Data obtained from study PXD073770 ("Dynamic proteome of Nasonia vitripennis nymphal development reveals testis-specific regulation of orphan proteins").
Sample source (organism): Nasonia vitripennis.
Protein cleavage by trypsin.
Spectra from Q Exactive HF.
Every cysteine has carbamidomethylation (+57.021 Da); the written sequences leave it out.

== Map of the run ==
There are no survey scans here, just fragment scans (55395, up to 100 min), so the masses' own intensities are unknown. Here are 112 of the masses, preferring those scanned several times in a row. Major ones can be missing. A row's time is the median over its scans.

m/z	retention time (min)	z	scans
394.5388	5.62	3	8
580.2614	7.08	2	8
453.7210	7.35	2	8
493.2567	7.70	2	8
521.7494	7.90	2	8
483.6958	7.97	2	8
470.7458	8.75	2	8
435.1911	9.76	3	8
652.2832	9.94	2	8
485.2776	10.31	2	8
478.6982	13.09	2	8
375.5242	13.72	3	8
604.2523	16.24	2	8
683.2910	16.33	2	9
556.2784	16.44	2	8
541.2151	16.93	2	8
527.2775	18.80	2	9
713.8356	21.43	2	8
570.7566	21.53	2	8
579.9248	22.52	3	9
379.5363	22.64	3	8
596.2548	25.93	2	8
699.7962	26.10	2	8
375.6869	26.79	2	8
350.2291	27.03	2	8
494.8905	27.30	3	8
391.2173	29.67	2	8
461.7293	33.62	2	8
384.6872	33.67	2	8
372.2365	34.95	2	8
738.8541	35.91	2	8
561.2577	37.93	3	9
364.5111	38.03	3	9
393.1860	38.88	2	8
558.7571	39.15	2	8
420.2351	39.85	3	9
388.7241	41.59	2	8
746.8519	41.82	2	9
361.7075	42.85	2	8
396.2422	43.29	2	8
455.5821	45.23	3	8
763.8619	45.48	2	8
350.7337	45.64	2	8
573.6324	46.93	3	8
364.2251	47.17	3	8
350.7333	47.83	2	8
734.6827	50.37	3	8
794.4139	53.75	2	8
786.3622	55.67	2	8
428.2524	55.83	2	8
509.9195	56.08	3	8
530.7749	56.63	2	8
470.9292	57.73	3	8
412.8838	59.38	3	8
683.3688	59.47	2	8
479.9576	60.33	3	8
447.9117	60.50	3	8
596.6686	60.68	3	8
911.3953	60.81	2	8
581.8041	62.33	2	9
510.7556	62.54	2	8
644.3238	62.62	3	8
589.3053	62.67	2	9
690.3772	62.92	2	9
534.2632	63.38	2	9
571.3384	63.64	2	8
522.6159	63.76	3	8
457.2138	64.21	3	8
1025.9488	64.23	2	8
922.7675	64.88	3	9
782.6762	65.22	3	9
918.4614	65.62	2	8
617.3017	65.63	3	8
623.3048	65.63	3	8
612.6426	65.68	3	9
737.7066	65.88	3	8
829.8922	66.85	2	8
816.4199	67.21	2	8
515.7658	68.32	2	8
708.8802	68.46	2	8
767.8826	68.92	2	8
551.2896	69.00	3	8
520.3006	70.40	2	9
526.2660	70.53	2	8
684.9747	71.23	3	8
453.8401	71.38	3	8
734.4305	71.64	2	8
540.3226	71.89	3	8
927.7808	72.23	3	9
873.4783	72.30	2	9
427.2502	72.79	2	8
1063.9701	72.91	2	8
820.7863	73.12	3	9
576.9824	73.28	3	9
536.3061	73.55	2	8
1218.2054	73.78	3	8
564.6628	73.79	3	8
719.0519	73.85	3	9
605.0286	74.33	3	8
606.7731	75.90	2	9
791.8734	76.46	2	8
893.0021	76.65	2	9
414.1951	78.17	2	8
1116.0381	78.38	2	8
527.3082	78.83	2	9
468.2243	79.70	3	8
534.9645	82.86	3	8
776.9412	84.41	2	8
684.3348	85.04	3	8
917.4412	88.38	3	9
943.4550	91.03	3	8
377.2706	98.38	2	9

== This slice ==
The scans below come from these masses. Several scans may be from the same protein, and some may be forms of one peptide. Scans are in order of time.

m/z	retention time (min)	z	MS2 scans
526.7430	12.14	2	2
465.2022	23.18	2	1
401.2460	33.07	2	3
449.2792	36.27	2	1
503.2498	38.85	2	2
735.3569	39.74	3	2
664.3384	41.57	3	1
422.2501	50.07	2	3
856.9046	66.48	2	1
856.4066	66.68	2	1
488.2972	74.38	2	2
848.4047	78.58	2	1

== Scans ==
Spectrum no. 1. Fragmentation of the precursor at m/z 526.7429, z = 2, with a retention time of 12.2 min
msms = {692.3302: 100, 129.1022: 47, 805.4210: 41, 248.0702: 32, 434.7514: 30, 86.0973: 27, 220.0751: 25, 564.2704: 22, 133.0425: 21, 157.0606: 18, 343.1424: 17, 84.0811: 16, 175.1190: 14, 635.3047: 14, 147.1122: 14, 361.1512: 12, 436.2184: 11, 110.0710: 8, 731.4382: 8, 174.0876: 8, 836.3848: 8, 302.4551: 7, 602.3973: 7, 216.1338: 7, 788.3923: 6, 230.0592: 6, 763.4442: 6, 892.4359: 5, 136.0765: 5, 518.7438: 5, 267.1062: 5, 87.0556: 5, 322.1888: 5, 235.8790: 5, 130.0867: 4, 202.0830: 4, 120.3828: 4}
Peptide candidates:
#1 CSLGAQSSSR (0.99)
From: DNA/RNA non-specific endonuclease/pyrophosphatase/phosphodiesterase domain-containing protein (A0A7M7G380)
Annotation: 692.33 [y7] | 805.42 [y8] | 248.07 [b2] | 86.10 [imm(L/I)] | 220.08 [a2] | 564.27 [y5] | 133.04 [a1] | 343.14 [b3-H2O] | 175.12 [y1] | 635.30 [y6] | 361.15 [b3] | 436.22 [y4] | 788.39 [y8-NH3] | 230.06 [b2-H2O] | 892.44 [y9]

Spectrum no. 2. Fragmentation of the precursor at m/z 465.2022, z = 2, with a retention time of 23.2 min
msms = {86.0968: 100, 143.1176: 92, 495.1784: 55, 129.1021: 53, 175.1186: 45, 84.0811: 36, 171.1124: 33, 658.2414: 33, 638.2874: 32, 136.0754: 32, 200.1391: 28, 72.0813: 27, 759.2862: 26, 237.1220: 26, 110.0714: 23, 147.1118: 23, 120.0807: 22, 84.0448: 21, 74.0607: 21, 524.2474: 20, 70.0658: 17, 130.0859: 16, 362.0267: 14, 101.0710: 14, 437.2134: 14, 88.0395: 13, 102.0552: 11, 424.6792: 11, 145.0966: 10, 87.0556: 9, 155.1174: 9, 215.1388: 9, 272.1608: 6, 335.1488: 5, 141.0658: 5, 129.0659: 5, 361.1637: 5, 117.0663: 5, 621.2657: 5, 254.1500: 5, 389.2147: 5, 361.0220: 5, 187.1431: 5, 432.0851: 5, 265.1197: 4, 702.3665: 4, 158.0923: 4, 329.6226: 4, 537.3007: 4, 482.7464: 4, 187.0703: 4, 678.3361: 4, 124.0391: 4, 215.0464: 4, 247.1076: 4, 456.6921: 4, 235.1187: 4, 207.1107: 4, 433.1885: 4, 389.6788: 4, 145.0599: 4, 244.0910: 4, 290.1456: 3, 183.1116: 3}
Peptide candidates:
#1 GLTYCCR (0.99)
From: DNA/RNA non-specific endonuclease/pyrophosphatase/phosphodiesterase domain-containing protein (A0A7M7G380)
Annotation: 86.10 [imm(L/I)] | 143.12 [a2] | 495.18 [y3] | 175.12 [y1] | 171.11 [b2] | 658.24 [y4] | 136.08 [imm(Y)] | 759.29 [y5] | 237.12 [int(TY-CO)] | 74.06 [imm(T)] | 215.14 [int(LT)] | 272.16 [b3] | 335.15 [y2] | 254.15 [b3-H2O] | 187.14 [int(LT-CO)] | 265.12 [int(TY)] | 158.09 [y1-NH3] | 329.62 [y4++] | 247.11 [int(TY-H2O)] | 456.69 [precursor-NH3++]

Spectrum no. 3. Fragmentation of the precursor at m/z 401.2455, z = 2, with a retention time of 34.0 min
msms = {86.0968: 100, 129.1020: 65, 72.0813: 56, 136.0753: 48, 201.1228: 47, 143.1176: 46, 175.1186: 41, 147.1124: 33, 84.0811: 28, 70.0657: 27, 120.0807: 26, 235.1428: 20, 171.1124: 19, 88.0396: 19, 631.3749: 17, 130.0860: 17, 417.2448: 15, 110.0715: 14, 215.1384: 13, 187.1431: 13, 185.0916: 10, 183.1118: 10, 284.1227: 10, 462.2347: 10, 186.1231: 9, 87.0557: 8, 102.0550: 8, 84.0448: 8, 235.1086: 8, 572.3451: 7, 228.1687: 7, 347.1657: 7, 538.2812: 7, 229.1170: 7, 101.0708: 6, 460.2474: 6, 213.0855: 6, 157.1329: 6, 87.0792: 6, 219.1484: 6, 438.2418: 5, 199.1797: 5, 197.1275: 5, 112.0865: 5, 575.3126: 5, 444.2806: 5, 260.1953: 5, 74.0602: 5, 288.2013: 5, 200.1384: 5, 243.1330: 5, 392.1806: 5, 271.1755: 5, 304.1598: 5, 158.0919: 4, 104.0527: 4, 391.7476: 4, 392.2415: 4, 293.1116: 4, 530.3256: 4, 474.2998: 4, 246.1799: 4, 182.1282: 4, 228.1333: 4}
Peptide candidates:
#1 AVTLIER (0.98)
From: BRISC complex subunit FAM175B helical domain-containing protein (A0A7M7QG76)
Annotation: 86.10 [imm(L/I)] | 72.08 [imm(V)] | 143.12 [a2] | 175.12 [y1] | 171.11 [b2] | 631.37 [y5] | 417.24 [y3] | 102.06 [imm(E)] | 84.04 [imm(E-H2O)] | 112.09 [imm(R-NH3)] | 74.06 [imm(T)] | 304.16 [y2] | 158.09 [y1-NH3] | 392.24 [precursor-H2O++] | 530.33 [y4]

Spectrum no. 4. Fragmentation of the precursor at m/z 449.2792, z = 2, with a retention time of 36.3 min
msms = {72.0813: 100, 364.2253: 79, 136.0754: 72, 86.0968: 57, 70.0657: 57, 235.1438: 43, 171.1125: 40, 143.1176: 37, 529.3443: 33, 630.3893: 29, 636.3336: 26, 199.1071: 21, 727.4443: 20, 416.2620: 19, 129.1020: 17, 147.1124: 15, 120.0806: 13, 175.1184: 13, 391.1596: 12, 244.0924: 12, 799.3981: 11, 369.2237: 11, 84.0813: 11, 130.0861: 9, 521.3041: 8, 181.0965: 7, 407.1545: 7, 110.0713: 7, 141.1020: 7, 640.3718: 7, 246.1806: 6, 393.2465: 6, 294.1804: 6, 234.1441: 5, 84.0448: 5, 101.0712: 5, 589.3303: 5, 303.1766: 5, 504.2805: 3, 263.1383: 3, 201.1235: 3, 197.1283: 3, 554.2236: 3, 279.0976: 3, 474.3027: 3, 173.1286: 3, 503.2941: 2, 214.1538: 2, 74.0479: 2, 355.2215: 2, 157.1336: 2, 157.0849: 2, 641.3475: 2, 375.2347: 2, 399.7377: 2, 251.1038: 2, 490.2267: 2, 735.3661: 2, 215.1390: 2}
Peptide candidates:
#1 VAPTILQR (0.99)
From: DNA/RNA non-specific endonuclease/pyrophosphatase/phosphodiesterase domain-containing protein (A0A7M7G380)
Annotation: 72.08 [imm(V)] | 364.23 [y6++] | 86.10 [imm(L/I)] | 70.07 [imm(P)] | 171.11 [b2] | 143.12 [a2] | 529.34 [y4] | 630.39 [y5] | 199.11 [int(PT)] | 727.44 [y6] | 416.26 [y3] | 175.12 [y1] | 181.10 [int(PT-H2O)] | 84.04 [imm(Q-NH3)] | 101.07 [imm(Q)] | 303.18 [y2] | 197.13 [int(TI-H2O)] | 355.22 [y6-H2O++] | 215.14 [int(TI)]
Likely also present: VYDQFVK (2+, m/z 449.74): 147.11 [y1] | 246.18 [y2] | 263.14 [b2] | 393.25 [y3] | 521.30 [y4] | 636.33 [y5] | 799.40 [y6]

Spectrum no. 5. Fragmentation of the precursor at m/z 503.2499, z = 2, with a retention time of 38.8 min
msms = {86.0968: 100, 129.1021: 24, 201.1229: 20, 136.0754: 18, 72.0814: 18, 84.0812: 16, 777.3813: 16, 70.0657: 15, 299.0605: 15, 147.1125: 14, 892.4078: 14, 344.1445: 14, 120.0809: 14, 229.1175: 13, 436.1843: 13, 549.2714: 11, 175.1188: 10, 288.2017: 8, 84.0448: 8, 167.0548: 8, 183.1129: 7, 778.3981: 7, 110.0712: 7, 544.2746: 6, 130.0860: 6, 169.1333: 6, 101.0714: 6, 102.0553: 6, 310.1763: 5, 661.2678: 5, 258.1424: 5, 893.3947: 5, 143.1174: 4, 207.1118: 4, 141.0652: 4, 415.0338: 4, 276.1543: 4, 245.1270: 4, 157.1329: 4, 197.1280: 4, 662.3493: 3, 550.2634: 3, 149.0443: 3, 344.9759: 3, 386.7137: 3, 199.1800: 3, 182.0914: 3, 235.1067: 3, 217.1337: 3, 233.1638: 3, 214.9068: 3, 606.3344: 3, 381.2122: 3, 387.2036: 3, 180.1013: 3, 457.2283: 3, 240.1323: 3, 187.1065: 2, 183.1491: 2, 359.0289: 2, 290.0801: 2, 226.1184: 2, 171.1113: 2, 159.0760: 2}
Peptide candidates:
#1 IDDIICEK (0.99)
From: DNA/RNA non-specific endonuclease/pyrophosphatase/phosphodiesterase domain-containing protein (A0A7M7G380)
Annotation: 86.10 [imm(L/I)] | 129.10 [y1-H2O] | 201.12 [a2] | 84.08 [imm(K-NH3)] | 777.38 [y6] | 147.11 [y1] | 892.41 [y7] | 344.14 [b3] | 229.12 [b2] | 436.18 [y3] | 549.27 [y4] | 84.04 [imm(E-H2O)] | 130.09 [y1-NH3] | 102.06 [imm(E)] | 258.14 [y2-H2O] | 276.15 [y2] | 662.35 [y5] | 387.20 [int(IIC)] | 457.23 [b4] | 290.08 [int(CE)]

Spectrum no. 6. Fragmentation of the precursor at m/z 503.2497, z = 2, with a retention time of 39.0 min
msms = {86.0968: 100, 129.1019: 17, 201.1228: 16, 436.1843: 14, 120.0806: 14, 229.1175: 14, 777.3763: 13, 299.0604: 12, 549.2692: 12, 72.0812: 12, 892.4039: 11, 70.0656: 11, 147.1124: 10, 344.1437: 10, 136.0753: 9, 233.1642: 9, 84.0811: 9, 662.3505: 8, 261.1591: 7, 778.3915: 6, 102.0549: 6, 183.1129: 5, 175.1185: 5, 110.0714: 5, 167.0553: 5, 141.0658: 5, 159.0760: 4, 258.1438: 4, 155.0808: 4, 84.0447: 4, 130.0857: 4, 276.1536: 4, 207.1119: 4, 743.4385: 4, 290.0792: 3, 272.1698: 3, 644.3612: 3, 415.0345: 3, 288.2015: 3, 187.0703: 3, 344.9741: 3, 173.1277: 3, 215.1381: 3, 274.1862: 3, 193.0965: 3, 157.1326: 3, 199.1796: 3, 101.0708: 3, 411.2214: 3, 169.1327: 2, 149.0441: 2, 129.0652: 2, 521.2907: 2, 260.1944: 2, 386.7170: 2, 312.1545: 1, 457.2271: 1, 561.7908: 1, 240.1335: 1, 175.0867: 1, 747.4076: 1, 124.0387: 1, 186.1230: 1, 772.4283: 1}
The same precursor as scan 5 and at about the same time. Shared peaks include that scan's b4, y1, y2, y3, y4, y5, y6 and y7.
Peptide candidates:
#1 IDDIICEK (0.99)
From: DNA/RNA non-specific endonuclease/pyrophosphatase/phosphodiesterase domain-containing protein (A0A7M7G380)
Annotation: 86.10 [imm(L/I)] | 129.10 [y1-H2O] | 201.12 [a2] | 436.18 [y3] | 229.12 [b2] | 777.38 [y6] | 549.27 [y4] | 892.40 [y7] | 147.11 [y1] | 344.14 [b3] | 84.08 [imm(K-NH3)] | 662.35 [y5] | 102.05 [imm(E)] | 258.14 [y2-H2O] | 84.04 [imm(E-H2O)] | 130.09 [y1-NH3] | 276.15 [y2] | 290.08 [int(CE)] | 457.23 [b4]

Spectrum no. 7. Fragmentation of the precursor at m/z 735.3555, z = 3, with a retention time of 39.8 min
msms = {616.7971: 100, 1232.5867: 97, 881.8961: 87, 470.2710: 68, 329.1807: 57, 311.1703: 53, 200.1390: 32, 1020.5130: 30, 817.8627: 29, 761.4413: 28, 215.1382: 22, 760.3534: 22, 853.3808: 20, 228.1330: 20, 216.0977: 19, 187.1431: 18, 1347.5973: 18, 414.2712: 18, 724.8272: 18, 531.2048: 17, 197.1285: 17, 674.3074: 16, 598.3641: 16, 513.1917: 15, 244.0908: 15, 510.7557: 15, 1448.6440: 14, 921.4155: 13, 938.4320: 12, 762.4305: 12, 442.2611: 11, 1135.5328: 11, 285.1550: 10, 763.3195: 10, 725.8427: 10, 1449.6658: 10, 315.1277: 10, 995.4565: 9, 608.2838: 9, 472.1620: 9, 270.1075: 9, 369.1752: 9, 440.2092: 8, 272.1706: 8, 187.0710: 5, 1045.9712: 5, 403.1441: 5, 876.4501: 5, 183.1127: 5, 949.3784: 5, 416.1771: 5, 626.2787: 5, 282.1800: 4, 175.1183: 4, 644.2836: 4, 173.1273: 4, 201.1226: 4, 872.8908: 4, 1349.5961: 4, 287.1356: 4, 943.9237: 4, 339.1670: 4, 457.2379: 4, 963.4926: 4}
Peptide candidates:
#1 ITNLGADATDPDGSDYKPTPR (0.99)
From: BRISC complex subunit FAM175B helical domain-containing protein (A0A7M7QG76)
Annotation: 616.80 [y11++] | 1232.59 [y11] | 881.90 [y17++] | 470.27 [y4] | 329.18 [b3] | 311.17 [b3-H2O] | 200.14 [int(NL-CO)] | 1020.51 [y9] | 817.86 [y15++] | 215.14 [b2] | 760.35 [y14++] | 853.38 [y16++] | 228.13 [int(NL)] | 216.10 [int(TN)] | 187.14 [a2] | 1347.60 [y12] | 414.27 [a4] | 724.83 [y13++] | 197.13 [b2-H2O] | 674.31 [y12++] | 598.36 [y5] | 244.09 [int(GAD)] | 510.76 [y9++] | 1448.64 [y13] | 938.43 [y18++] | 442.26 [b4] | 1135.53 [y10] | 285.16 [int(NLG)] | 315.13 [int(GADA)] | 995.46 [y19++] | 608.28 [y11-NH3++] | 472.16 [int(PDGSD)] | 270.11 [int(PDG)] | 272.17 [y2] | 187.07 [int(AD)] | 1045.97 [y20++] | 403.14 [int(DATD)] | 876.45 [y7] | 175.12 [y1] | 872.89 [y17-H2O++] | 963.49 [y8]

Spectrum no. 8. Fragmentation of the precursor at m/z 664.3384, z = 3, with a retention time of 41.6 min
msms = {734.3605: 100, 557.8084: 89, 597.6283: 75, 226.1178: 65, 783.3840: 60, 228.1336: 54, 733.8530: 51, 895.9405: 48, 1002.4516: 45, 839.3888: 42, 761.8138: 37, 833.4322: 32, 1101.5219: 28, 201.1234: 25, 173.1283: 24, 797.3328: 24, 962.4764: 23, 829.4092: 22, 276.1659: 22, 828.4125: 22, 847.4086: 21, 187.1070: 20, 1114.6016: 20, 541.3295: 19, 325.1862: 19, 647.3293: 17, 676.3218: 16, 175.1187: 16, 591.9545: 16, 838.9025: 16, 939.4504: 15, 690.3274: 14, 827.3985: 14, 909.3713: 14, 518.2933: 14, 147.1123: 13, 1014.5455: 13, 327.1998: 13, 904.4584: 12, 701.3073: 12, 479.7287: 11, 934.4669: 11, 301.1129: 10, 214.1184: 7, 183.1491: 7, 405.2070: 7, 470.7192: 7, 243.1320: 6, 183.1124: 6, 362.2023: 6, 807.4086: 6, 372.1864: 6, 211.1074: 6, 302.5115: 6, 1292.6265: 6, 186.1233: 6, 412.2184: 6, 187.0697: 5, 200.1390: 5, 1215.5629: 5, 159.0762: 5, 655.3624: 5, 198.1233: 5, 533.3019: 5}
Peptide candidates:
#1 LSPQVSSSDKEVSELETR (0.99)
From: BRISC complex subunit FAM175B helical domain-containing protein (A0A7M7QG76)
Annotation: 734.36 [y6] | 597.63 [y16+++] | 783.38 [y14++] | 733.85 [y13++] | 895.94 [y16++] | 833.43 [y7] | 201.12 [b2] | 173.13 [a2] | 962.48 [y8] | 276.17 [y2] | 847.41 [y15++] | 325.19 [int(PQV)] | 647.33 [y5] | 175.12 [y1] | 838.90 [y15-NH3++] | 939.45 [y17++] | 690.33 [y12++] | 518.29 [y4] | 405.21 [y3] | 183.11 [b2-H2O] | 1292.63 [y11] | 412.22 [int(SPQV)]

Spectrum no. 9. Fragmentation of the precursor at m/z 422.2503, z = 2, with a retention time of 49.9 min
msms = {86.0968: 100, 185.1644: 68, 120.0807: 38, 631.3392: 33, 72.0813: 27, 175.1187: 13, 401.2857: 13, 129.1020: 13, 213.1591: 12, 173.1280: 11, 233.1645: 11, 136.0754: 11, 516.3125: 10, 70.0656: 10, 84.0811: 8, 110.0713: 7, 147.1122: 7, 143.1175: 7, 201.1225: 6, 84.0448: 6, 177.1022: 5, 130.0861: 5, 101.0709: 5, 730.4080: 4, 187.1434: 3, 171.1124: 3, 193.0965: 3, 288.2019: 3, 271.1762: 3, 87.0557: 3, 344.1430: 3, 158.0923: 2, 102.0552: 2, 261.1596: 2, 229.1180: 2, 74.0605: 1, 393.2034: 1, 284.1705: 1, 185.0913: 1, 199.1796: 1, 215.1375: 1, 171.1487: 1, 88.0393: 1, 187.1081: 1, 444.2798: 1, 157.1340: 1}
Peptide candidates:
#1 LVDDLIR (0.99)
From: DNA/RNA non-specific endonuclease/pyrophosphatase/phosphodiesterase domain-containing protein (A0A7M7G380)
Annotation: 86.10 [imm(L/I)] | 185.16 [a2] | 631.34 [y5] | 72.08 [imm(V)] | 175.12 [y1] | 401.29 [y3] | 213.16 [b2] | 516.31 [y4] | 201.12 [int(DL-CO)] | 730.41 [y6] | 288.20 [y2] | 271.18 [y2-NH3] | 344.14 [int(DDL)] | 158.09 [y1-NH3] | 229.12 [int(DL)] | 88.04 [imm(D)]

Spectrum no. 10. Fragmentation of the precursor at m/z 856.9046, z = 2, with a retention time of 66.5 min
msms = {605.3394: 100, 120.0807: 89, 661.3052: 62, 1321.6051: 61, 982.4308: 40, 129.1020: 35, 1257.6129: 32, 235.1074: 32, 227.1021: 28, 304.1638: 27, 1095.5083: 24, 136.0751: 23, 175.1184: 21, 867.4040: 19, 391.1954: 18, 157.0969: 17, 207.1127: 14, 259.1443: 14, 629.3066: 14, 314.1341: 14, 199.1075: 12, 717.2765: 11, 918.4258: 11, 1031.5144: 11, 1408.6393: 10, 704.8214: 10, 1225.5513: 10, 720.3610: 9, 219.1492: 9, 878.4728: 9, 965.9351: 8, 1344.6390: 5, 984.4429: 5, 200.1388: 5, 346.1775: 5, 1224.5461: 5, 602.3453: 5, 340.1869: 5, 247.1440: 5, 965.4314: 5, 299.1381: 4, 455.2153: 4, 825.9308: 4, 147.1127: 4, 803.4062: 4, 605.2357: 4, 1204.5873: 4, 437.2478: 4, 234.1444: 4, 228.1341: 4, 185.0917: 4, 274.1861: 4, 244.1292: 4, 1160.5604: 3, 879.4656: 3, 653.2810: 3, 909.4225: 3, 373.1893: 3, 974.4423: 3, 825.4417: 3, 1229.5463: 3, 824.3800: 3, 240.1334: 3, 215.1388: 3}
Peptide candidates:
#1 GVFSPEIDM[+15.9949]DPAYVR with an M+1 precursor (0.99)
From: DNA/RNA non-specific endonuclease/pyrophosphatase/phosphodiesterase domain-containing protein (A0A7M7G380)
Annotation: 605.34 [y5] | 120.08 [imm(F)] | 661.31 [y11++] | 1321.61 [y11] | 982.43 [y8] | 129.10 [a2] | 1257.61 [y11-CH4SO] | 235.11 [int(FS)] | 227.10 [int(PE)] | 304.16 [b3] | 1095.51 [y9] | 136.08 [imm(Y)] | 175.12 [y1] | 867.40 [y7] | 391.20 [b4] | 157.10 [b2] | 207.11 [int(FS-CO)] | 629.31 [y11-CH4SO++] | 314.13 [int(SPE)] | 199.11 [int(PE-CO)] | 717.28 [int(PEIDM[+15.9949]D)] | 918.43 [y8-CH4SO] | 1031.51 [y9-CH4SO] | 1408.64 [y12] | 704.82 [y12++] | 1225.55 [y10 13C] | 720.36 [y6] | 219.15 [int(VF-CO)] | 1344.64 [y12-CH4SO] | 1224.55 [y10] | 340.19 [int(PEI)] | 247.14 [int(VF)] | 455.22 [int(PEID)] | 803.41 [y7-CH4SO] | 437.25 [y3] | 185.09 [int(SP)] | 274.19 [y2] | 1160.56 [y10-CH4SO] | 373.19 [b4-H2O]

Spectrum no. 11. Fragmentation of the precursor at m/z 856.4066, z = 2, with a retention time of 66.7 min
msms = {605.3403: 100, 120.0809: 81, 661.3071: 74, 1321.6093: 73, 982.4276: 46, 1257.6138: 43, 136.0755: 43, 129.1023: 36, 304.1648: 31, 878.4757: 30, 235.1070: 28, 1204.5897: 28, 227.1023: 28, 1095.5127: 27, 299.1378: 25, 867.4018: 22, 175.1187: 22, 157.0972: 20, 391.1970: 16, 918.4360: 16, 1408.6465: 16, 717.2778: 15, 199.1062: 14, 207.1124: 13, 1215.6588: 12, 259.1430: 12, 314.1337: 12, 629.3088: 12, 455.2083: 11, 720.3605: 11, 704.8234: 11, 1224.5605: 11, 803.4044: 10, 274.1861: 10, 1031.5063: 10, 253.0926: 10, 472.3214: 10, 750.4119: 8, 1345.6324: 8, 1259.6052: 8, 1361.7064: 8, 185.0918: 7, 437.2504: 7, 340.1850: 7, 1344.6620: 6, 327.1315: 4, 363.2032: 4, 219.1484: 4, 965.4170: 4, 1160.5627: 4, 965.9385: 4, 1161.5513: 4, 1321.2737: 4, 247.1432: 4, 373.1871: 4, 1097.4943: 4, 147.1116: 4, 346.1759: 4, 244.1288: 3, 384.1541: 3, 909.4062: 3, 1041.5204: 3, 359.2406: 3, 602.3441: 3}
Peptide candidates:
#1 GVFSPEIDM[+15.9949]DPAYVR (0.99)
From: DNA/RNA non-specific endonuclease/pyrophosphatase/phosphodiesterase domain-containing protein (A0A7M7G380)
Annotation: 605.34 [y5] | 120.08 [imm(F)] | 661.31 [y11++] | 1321.61 [y11] | 982.43 [y8] | 1257.61 [y11-CH4SO] | 136.08 [imm(Y)] | 129.10 [a2] | 304.16 [b3] | 235.11 [int(FS)] | 227.10 [int(PE)] | 1095.51 [y9] | 867.40 [y7] | 175.12 [y1] | 157.10 [b2] | 391.20 [b4] | 918.44 [y8-CH4SO] | 1408.65 [y12] | 717.28 [int(PEIDM[+15.9949]D)] | 199.11 [int(PE-CO)] | 207.11 [int(FS-CO)] | 314.13 [int(SPE)] | 629.31 [y11-CH4SO++] | 720.36 [y6] | 704.82 [y12++] | 1224.56 [y10] | 803.40 [y7-CH4SO] | 274.19 [y2] | 185.09 [int(SP)] | 437.25 [y3] | 340.19 [int(PEI)] | 363.20 [a4] | 219.15 [int(VF-CO)] | 1160.56 [y10-CH4SO] | 247.14 [int(VF)] | 373.19 [b4-H2O]

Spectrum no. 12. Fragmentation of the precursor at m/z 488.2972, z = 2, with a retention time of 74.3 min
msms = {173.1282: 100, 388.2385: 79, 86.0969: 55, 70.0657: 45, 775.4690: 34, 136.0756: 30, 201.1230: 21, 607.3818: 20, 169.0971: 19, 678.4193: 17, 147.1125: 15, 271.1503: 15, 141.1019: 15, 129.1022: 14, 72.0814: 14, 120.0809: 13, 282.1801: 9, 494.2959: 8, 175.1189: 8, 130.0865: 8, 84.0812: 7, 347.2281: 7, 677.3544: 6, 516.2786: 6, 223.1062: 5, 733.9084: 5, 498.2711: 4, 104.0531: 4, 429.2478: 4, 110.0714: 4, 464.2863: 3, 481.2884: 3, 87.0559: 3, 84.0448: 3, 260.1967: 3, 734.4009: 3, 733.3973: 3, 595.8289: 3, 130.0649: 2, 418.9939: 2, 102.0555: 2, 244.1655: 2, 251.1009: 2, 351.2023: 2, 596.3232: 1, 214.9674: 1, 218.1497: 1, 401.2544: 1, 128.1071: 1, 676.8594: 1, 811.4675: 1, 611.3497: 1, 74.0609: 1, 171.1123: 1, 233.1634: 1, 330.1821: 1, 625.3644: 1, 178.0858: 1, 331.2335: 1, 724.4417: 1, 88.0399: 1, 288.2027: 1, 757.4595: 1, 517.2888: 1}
Peptide candidates:
#1 SIPALFSIK (0.99)
From: DNA/RNA non-specific endonuclease/pyrophosphatase/phosphodiesterase domain-containing protein (A0A7M7G380)
Annotation: 173.13 [a2] | 388.24 [y7++] | 86.10 [imm(L/I)] | 70.07 [imm(P)] | 775.47 [y7] | 201.12 [b2] | 607.38 [y5] | 169.10 [int(PA)] | 678.42 [y6] | 147.11 [y1] | 141.10 [int(PA-CO)] | 129.10 [y1-H2O] | 120.08 [imm(F)] | 282.18 [int(IPA)] | 494.30 [y4] | 130.09 [y1-NH3] | 84.08 [imm(K-NH3)] | 347.23 [y3] | 516.28 [int(PALFS)] | 429.25 [int(PALF)] | 464.29 [b5-H2O] | 260.20 [y2] | 351.20 [b4-H2O] | 811.47 [b8-H2O] | 611.35 [b6-H2O] | 757.46 [y7-H2O]

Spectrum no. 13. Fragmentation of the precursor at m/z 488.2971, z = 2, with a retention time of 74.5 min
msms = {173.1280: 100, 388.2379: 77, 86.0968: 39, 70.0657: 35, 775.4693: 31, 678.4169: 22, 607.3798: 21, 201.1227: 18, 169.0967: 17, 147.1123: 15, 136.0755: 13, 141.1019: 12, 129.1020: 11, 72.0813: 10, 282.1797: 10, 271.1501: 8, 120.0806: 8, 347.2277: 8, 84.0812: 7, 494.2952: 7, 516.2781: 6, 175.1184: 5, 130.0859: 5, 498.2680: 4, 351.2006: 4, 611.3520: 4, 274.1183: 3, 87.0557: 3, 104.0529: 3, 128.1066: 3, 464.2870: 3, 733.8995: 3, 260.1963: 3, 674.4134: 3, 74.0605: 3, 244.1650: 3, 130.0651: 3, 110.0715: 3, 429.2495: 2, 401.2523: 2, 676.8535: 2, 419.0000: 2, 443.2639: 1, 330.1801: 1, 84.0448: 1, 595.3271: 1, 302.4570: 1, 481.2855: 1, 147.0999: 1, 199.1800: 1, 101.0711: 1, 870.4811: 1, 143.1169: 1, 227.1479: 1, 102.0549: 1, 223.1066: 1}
Same precursor as scan 12 and at about the same time. The peaks in common include that scan's y1, y2, y3, y4, y5, y6, y7 and y7++.
Peptide candidates:
#1 SIPALFSIK (0.99)
From: DNA/RNA non-specific endonuclease/pyrophosphatase/phosphodiesterase domain-containing protein (A0A7M7G380)
Annotation: 173.13 [a2] | 388.24 [y7++] | 86.10 [imm(L/I)] | 70.07 [imm(P)] | 775.47 [y7] | 678.42 [y6] | 607.38 [y5] | 201.12 [b2] | 169.10 [int(PA)] | 147.11 [y1] | 141.10 [int(PA-CO)] | 129.10 [y1-H2O] | 282.18 [int(IPA)] | 120.08 [imm(F)] | 347.23 [y3] | 84.08 [imm(K-NH3)] | 494.30 [y4] | 516.28 [int(PALFS)] | 130.09 [y1-NH3] | 351.20 [b4-H2O] | 611.35 [b6-H2O] | 464.29 [b5-H2O] | 260.20 [y2] | 429.25 [int(PALF)]

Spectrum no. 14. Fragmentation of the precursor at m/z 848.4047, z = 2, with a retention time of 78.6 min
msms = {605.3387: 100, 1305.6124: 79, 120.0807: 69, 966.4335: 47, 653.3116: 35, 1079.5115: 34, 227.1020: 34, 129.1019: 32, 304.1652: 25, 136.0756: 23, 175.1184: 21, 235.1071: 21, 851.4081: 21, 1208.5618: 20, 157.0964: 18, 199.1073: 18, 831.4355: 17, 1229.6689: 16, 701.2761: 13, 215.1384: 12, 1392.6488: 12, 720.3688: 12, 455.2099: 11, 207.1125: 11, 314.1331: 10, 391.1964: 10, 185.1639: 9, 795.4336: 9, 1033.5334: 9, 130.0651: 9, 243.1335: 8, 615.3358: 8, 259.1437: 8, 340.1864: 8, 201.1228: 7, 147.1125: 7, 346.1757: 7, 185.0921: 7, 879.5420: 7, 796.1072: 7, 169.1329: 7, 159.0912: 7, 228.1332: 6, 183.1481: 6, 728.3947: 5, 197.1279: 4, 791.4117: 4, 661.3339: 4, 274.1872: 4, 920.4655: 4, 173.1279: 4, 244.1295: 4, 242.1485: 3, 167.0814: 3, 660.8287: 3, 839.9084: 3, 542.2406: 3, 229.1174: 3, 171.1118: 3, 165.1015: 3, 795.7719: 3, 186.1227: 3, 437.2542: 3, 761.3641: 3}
Against scan 11, the neutral mass is about 16.00 Da lighter. Shared peaks include that scan's b2, b3, b4, y1, y2, y3, y5 and y6. Moved by the same mass: scan 11's y7 to 851.41, y8 to 966.43, y9 to 1079.51, y10 to 1208.56, y11 to 1305.61.
Peptide candidates:
#1 GVFSPEIDMDPAYVR (0.99)
From: DNA/RNA non-specific endonuclease/pyrophosphatase/phosphodiesterase domain-containing protein (A0A7M7G380)
Annotation: 605.34 [y5] | 1305.61 [y11] | 120.08 [imm(F)] | 966.43 [y8] | 653.31 [y11++] | 1079.51 [y9] | 227.10 [int(PE)] | 129.10 [a2] | 304.17 [b3] | 136.08 [imm(Y)] | 175.12 [y1] | 235.11 [int(FS)] | 851.41 [y7] | 1208.56 [y10] | 157.10 [b2] | 199.11 [int(PE-CO)] | 701.28 [int(PEIDMD)] | 215.14 [int(EI-CO)] | 1392.65 [y12] | 720.37 [y6] | 455.21 [int(PEID)] | 207.11 [int(FS-CO)] | 314.13 [int(SPE)] | 391.20 [b4] | 243.13 [int(EI)] | 340.19 [int(PEI)] | 201.12 [int(ID-CO)] | 185.09 [int(SP)] | 274.19 [y2] | 167.08 [int(SP-H2O)] | 229.12 [int(ID)] | 437.25 [y3] | 761.36 [y13-H2O++]

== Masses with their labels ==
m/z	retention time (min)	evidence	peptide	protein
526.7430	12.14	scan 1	CSLGAQSSSR	DNA/RNA non-specific endonuclease/pyrophosphatase/phosphodiesterase domain-containing protein (A0A7M7G380)
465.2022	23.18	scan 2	GLTYCCR	DNA/RNA non-specific endonuclease/pyrophosphatase/phosphodiesterase domain-containing protein (A0A7M7G380)
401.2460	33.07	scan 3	AVTLIER	BRISC complex subunit FAM175B helical domain-containing protein (A0A7M7QG76)
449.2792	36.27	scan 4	VAPTILQR	DNA/RNA non-specific endonuclease/pyrophosphatase/phosphodiesterase domain-containing protein (A0A7M7G380)
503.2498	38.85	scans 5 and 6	IDDIICEK	DNA/RNA non-specific endonuclease/pyrophosphatase/phosphodiesterase domain-containing protein (A0A7M7G380)
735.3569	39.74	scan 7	ITNLGADATDPDGSDYKPTPR	BRISC complex subunit FAM175B helical domain-containing protein (A0A7M7QG76)
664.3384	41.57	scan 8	LSPQVSSSDKEVSELETR	BRISC complex subunit FAM175B helical domain-containing protein (A0A7M7QG76)
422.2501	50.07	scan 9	LVDDLIR	DNA/RNA non-specific endonuclease/pyrophosphatase/phosphodiesterase domain-containing protein (A0A7M7G380)
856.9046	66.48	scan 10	GVFSPEIDM[+15.9949]DPAYVR with an M+1 precursor	DNA/RNA non-specific endonuclease/pyrophosphatase/phosphodiesterase domain-containing protein (A0A7M7G380)
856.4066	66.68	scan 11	GVFSPEIDM[+15.9949]DPAYVR	DNA/RNA non-specific endonuclease/pyrophosphatase/phosphodiesterase domain-containing protein (A0A7M7G380)
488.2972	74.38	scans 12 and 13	SIPALFSIK	DNA/RNA non-specific endonuclease/pyrophosphatase/phosphodiesterase domain-containing protein (A0A7M7G380)
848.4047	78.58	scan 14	GVFSPEIDMDPAYVR	DNA/RNA non-specific endonuclease/pyrophosphatase/phosphodiesterase domain-containing protein (A0A7M7G380)

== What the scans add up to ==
- Scans 1, 2, 4, 5, 6, 9, 10, 11, 12, 13 and 14: 7 peptides of DNA/RNA non-specific endonuclease/pyrophosphatase/phosphodiesterase domain-containing protein (A0A7M7G380). These scans cover residues 109-117, 121-130, 186-193, 205-219, 290-296, 368-375 and 392-398 of its 421 residues.
- Scans 3, 7 and 8: 3 peptides of BRISC complex subunit FAM175B helical domain-containing protein (A0A7M7QG76). These scans cover residues 276-296, 324-330 and 339-356 of its 521 residues.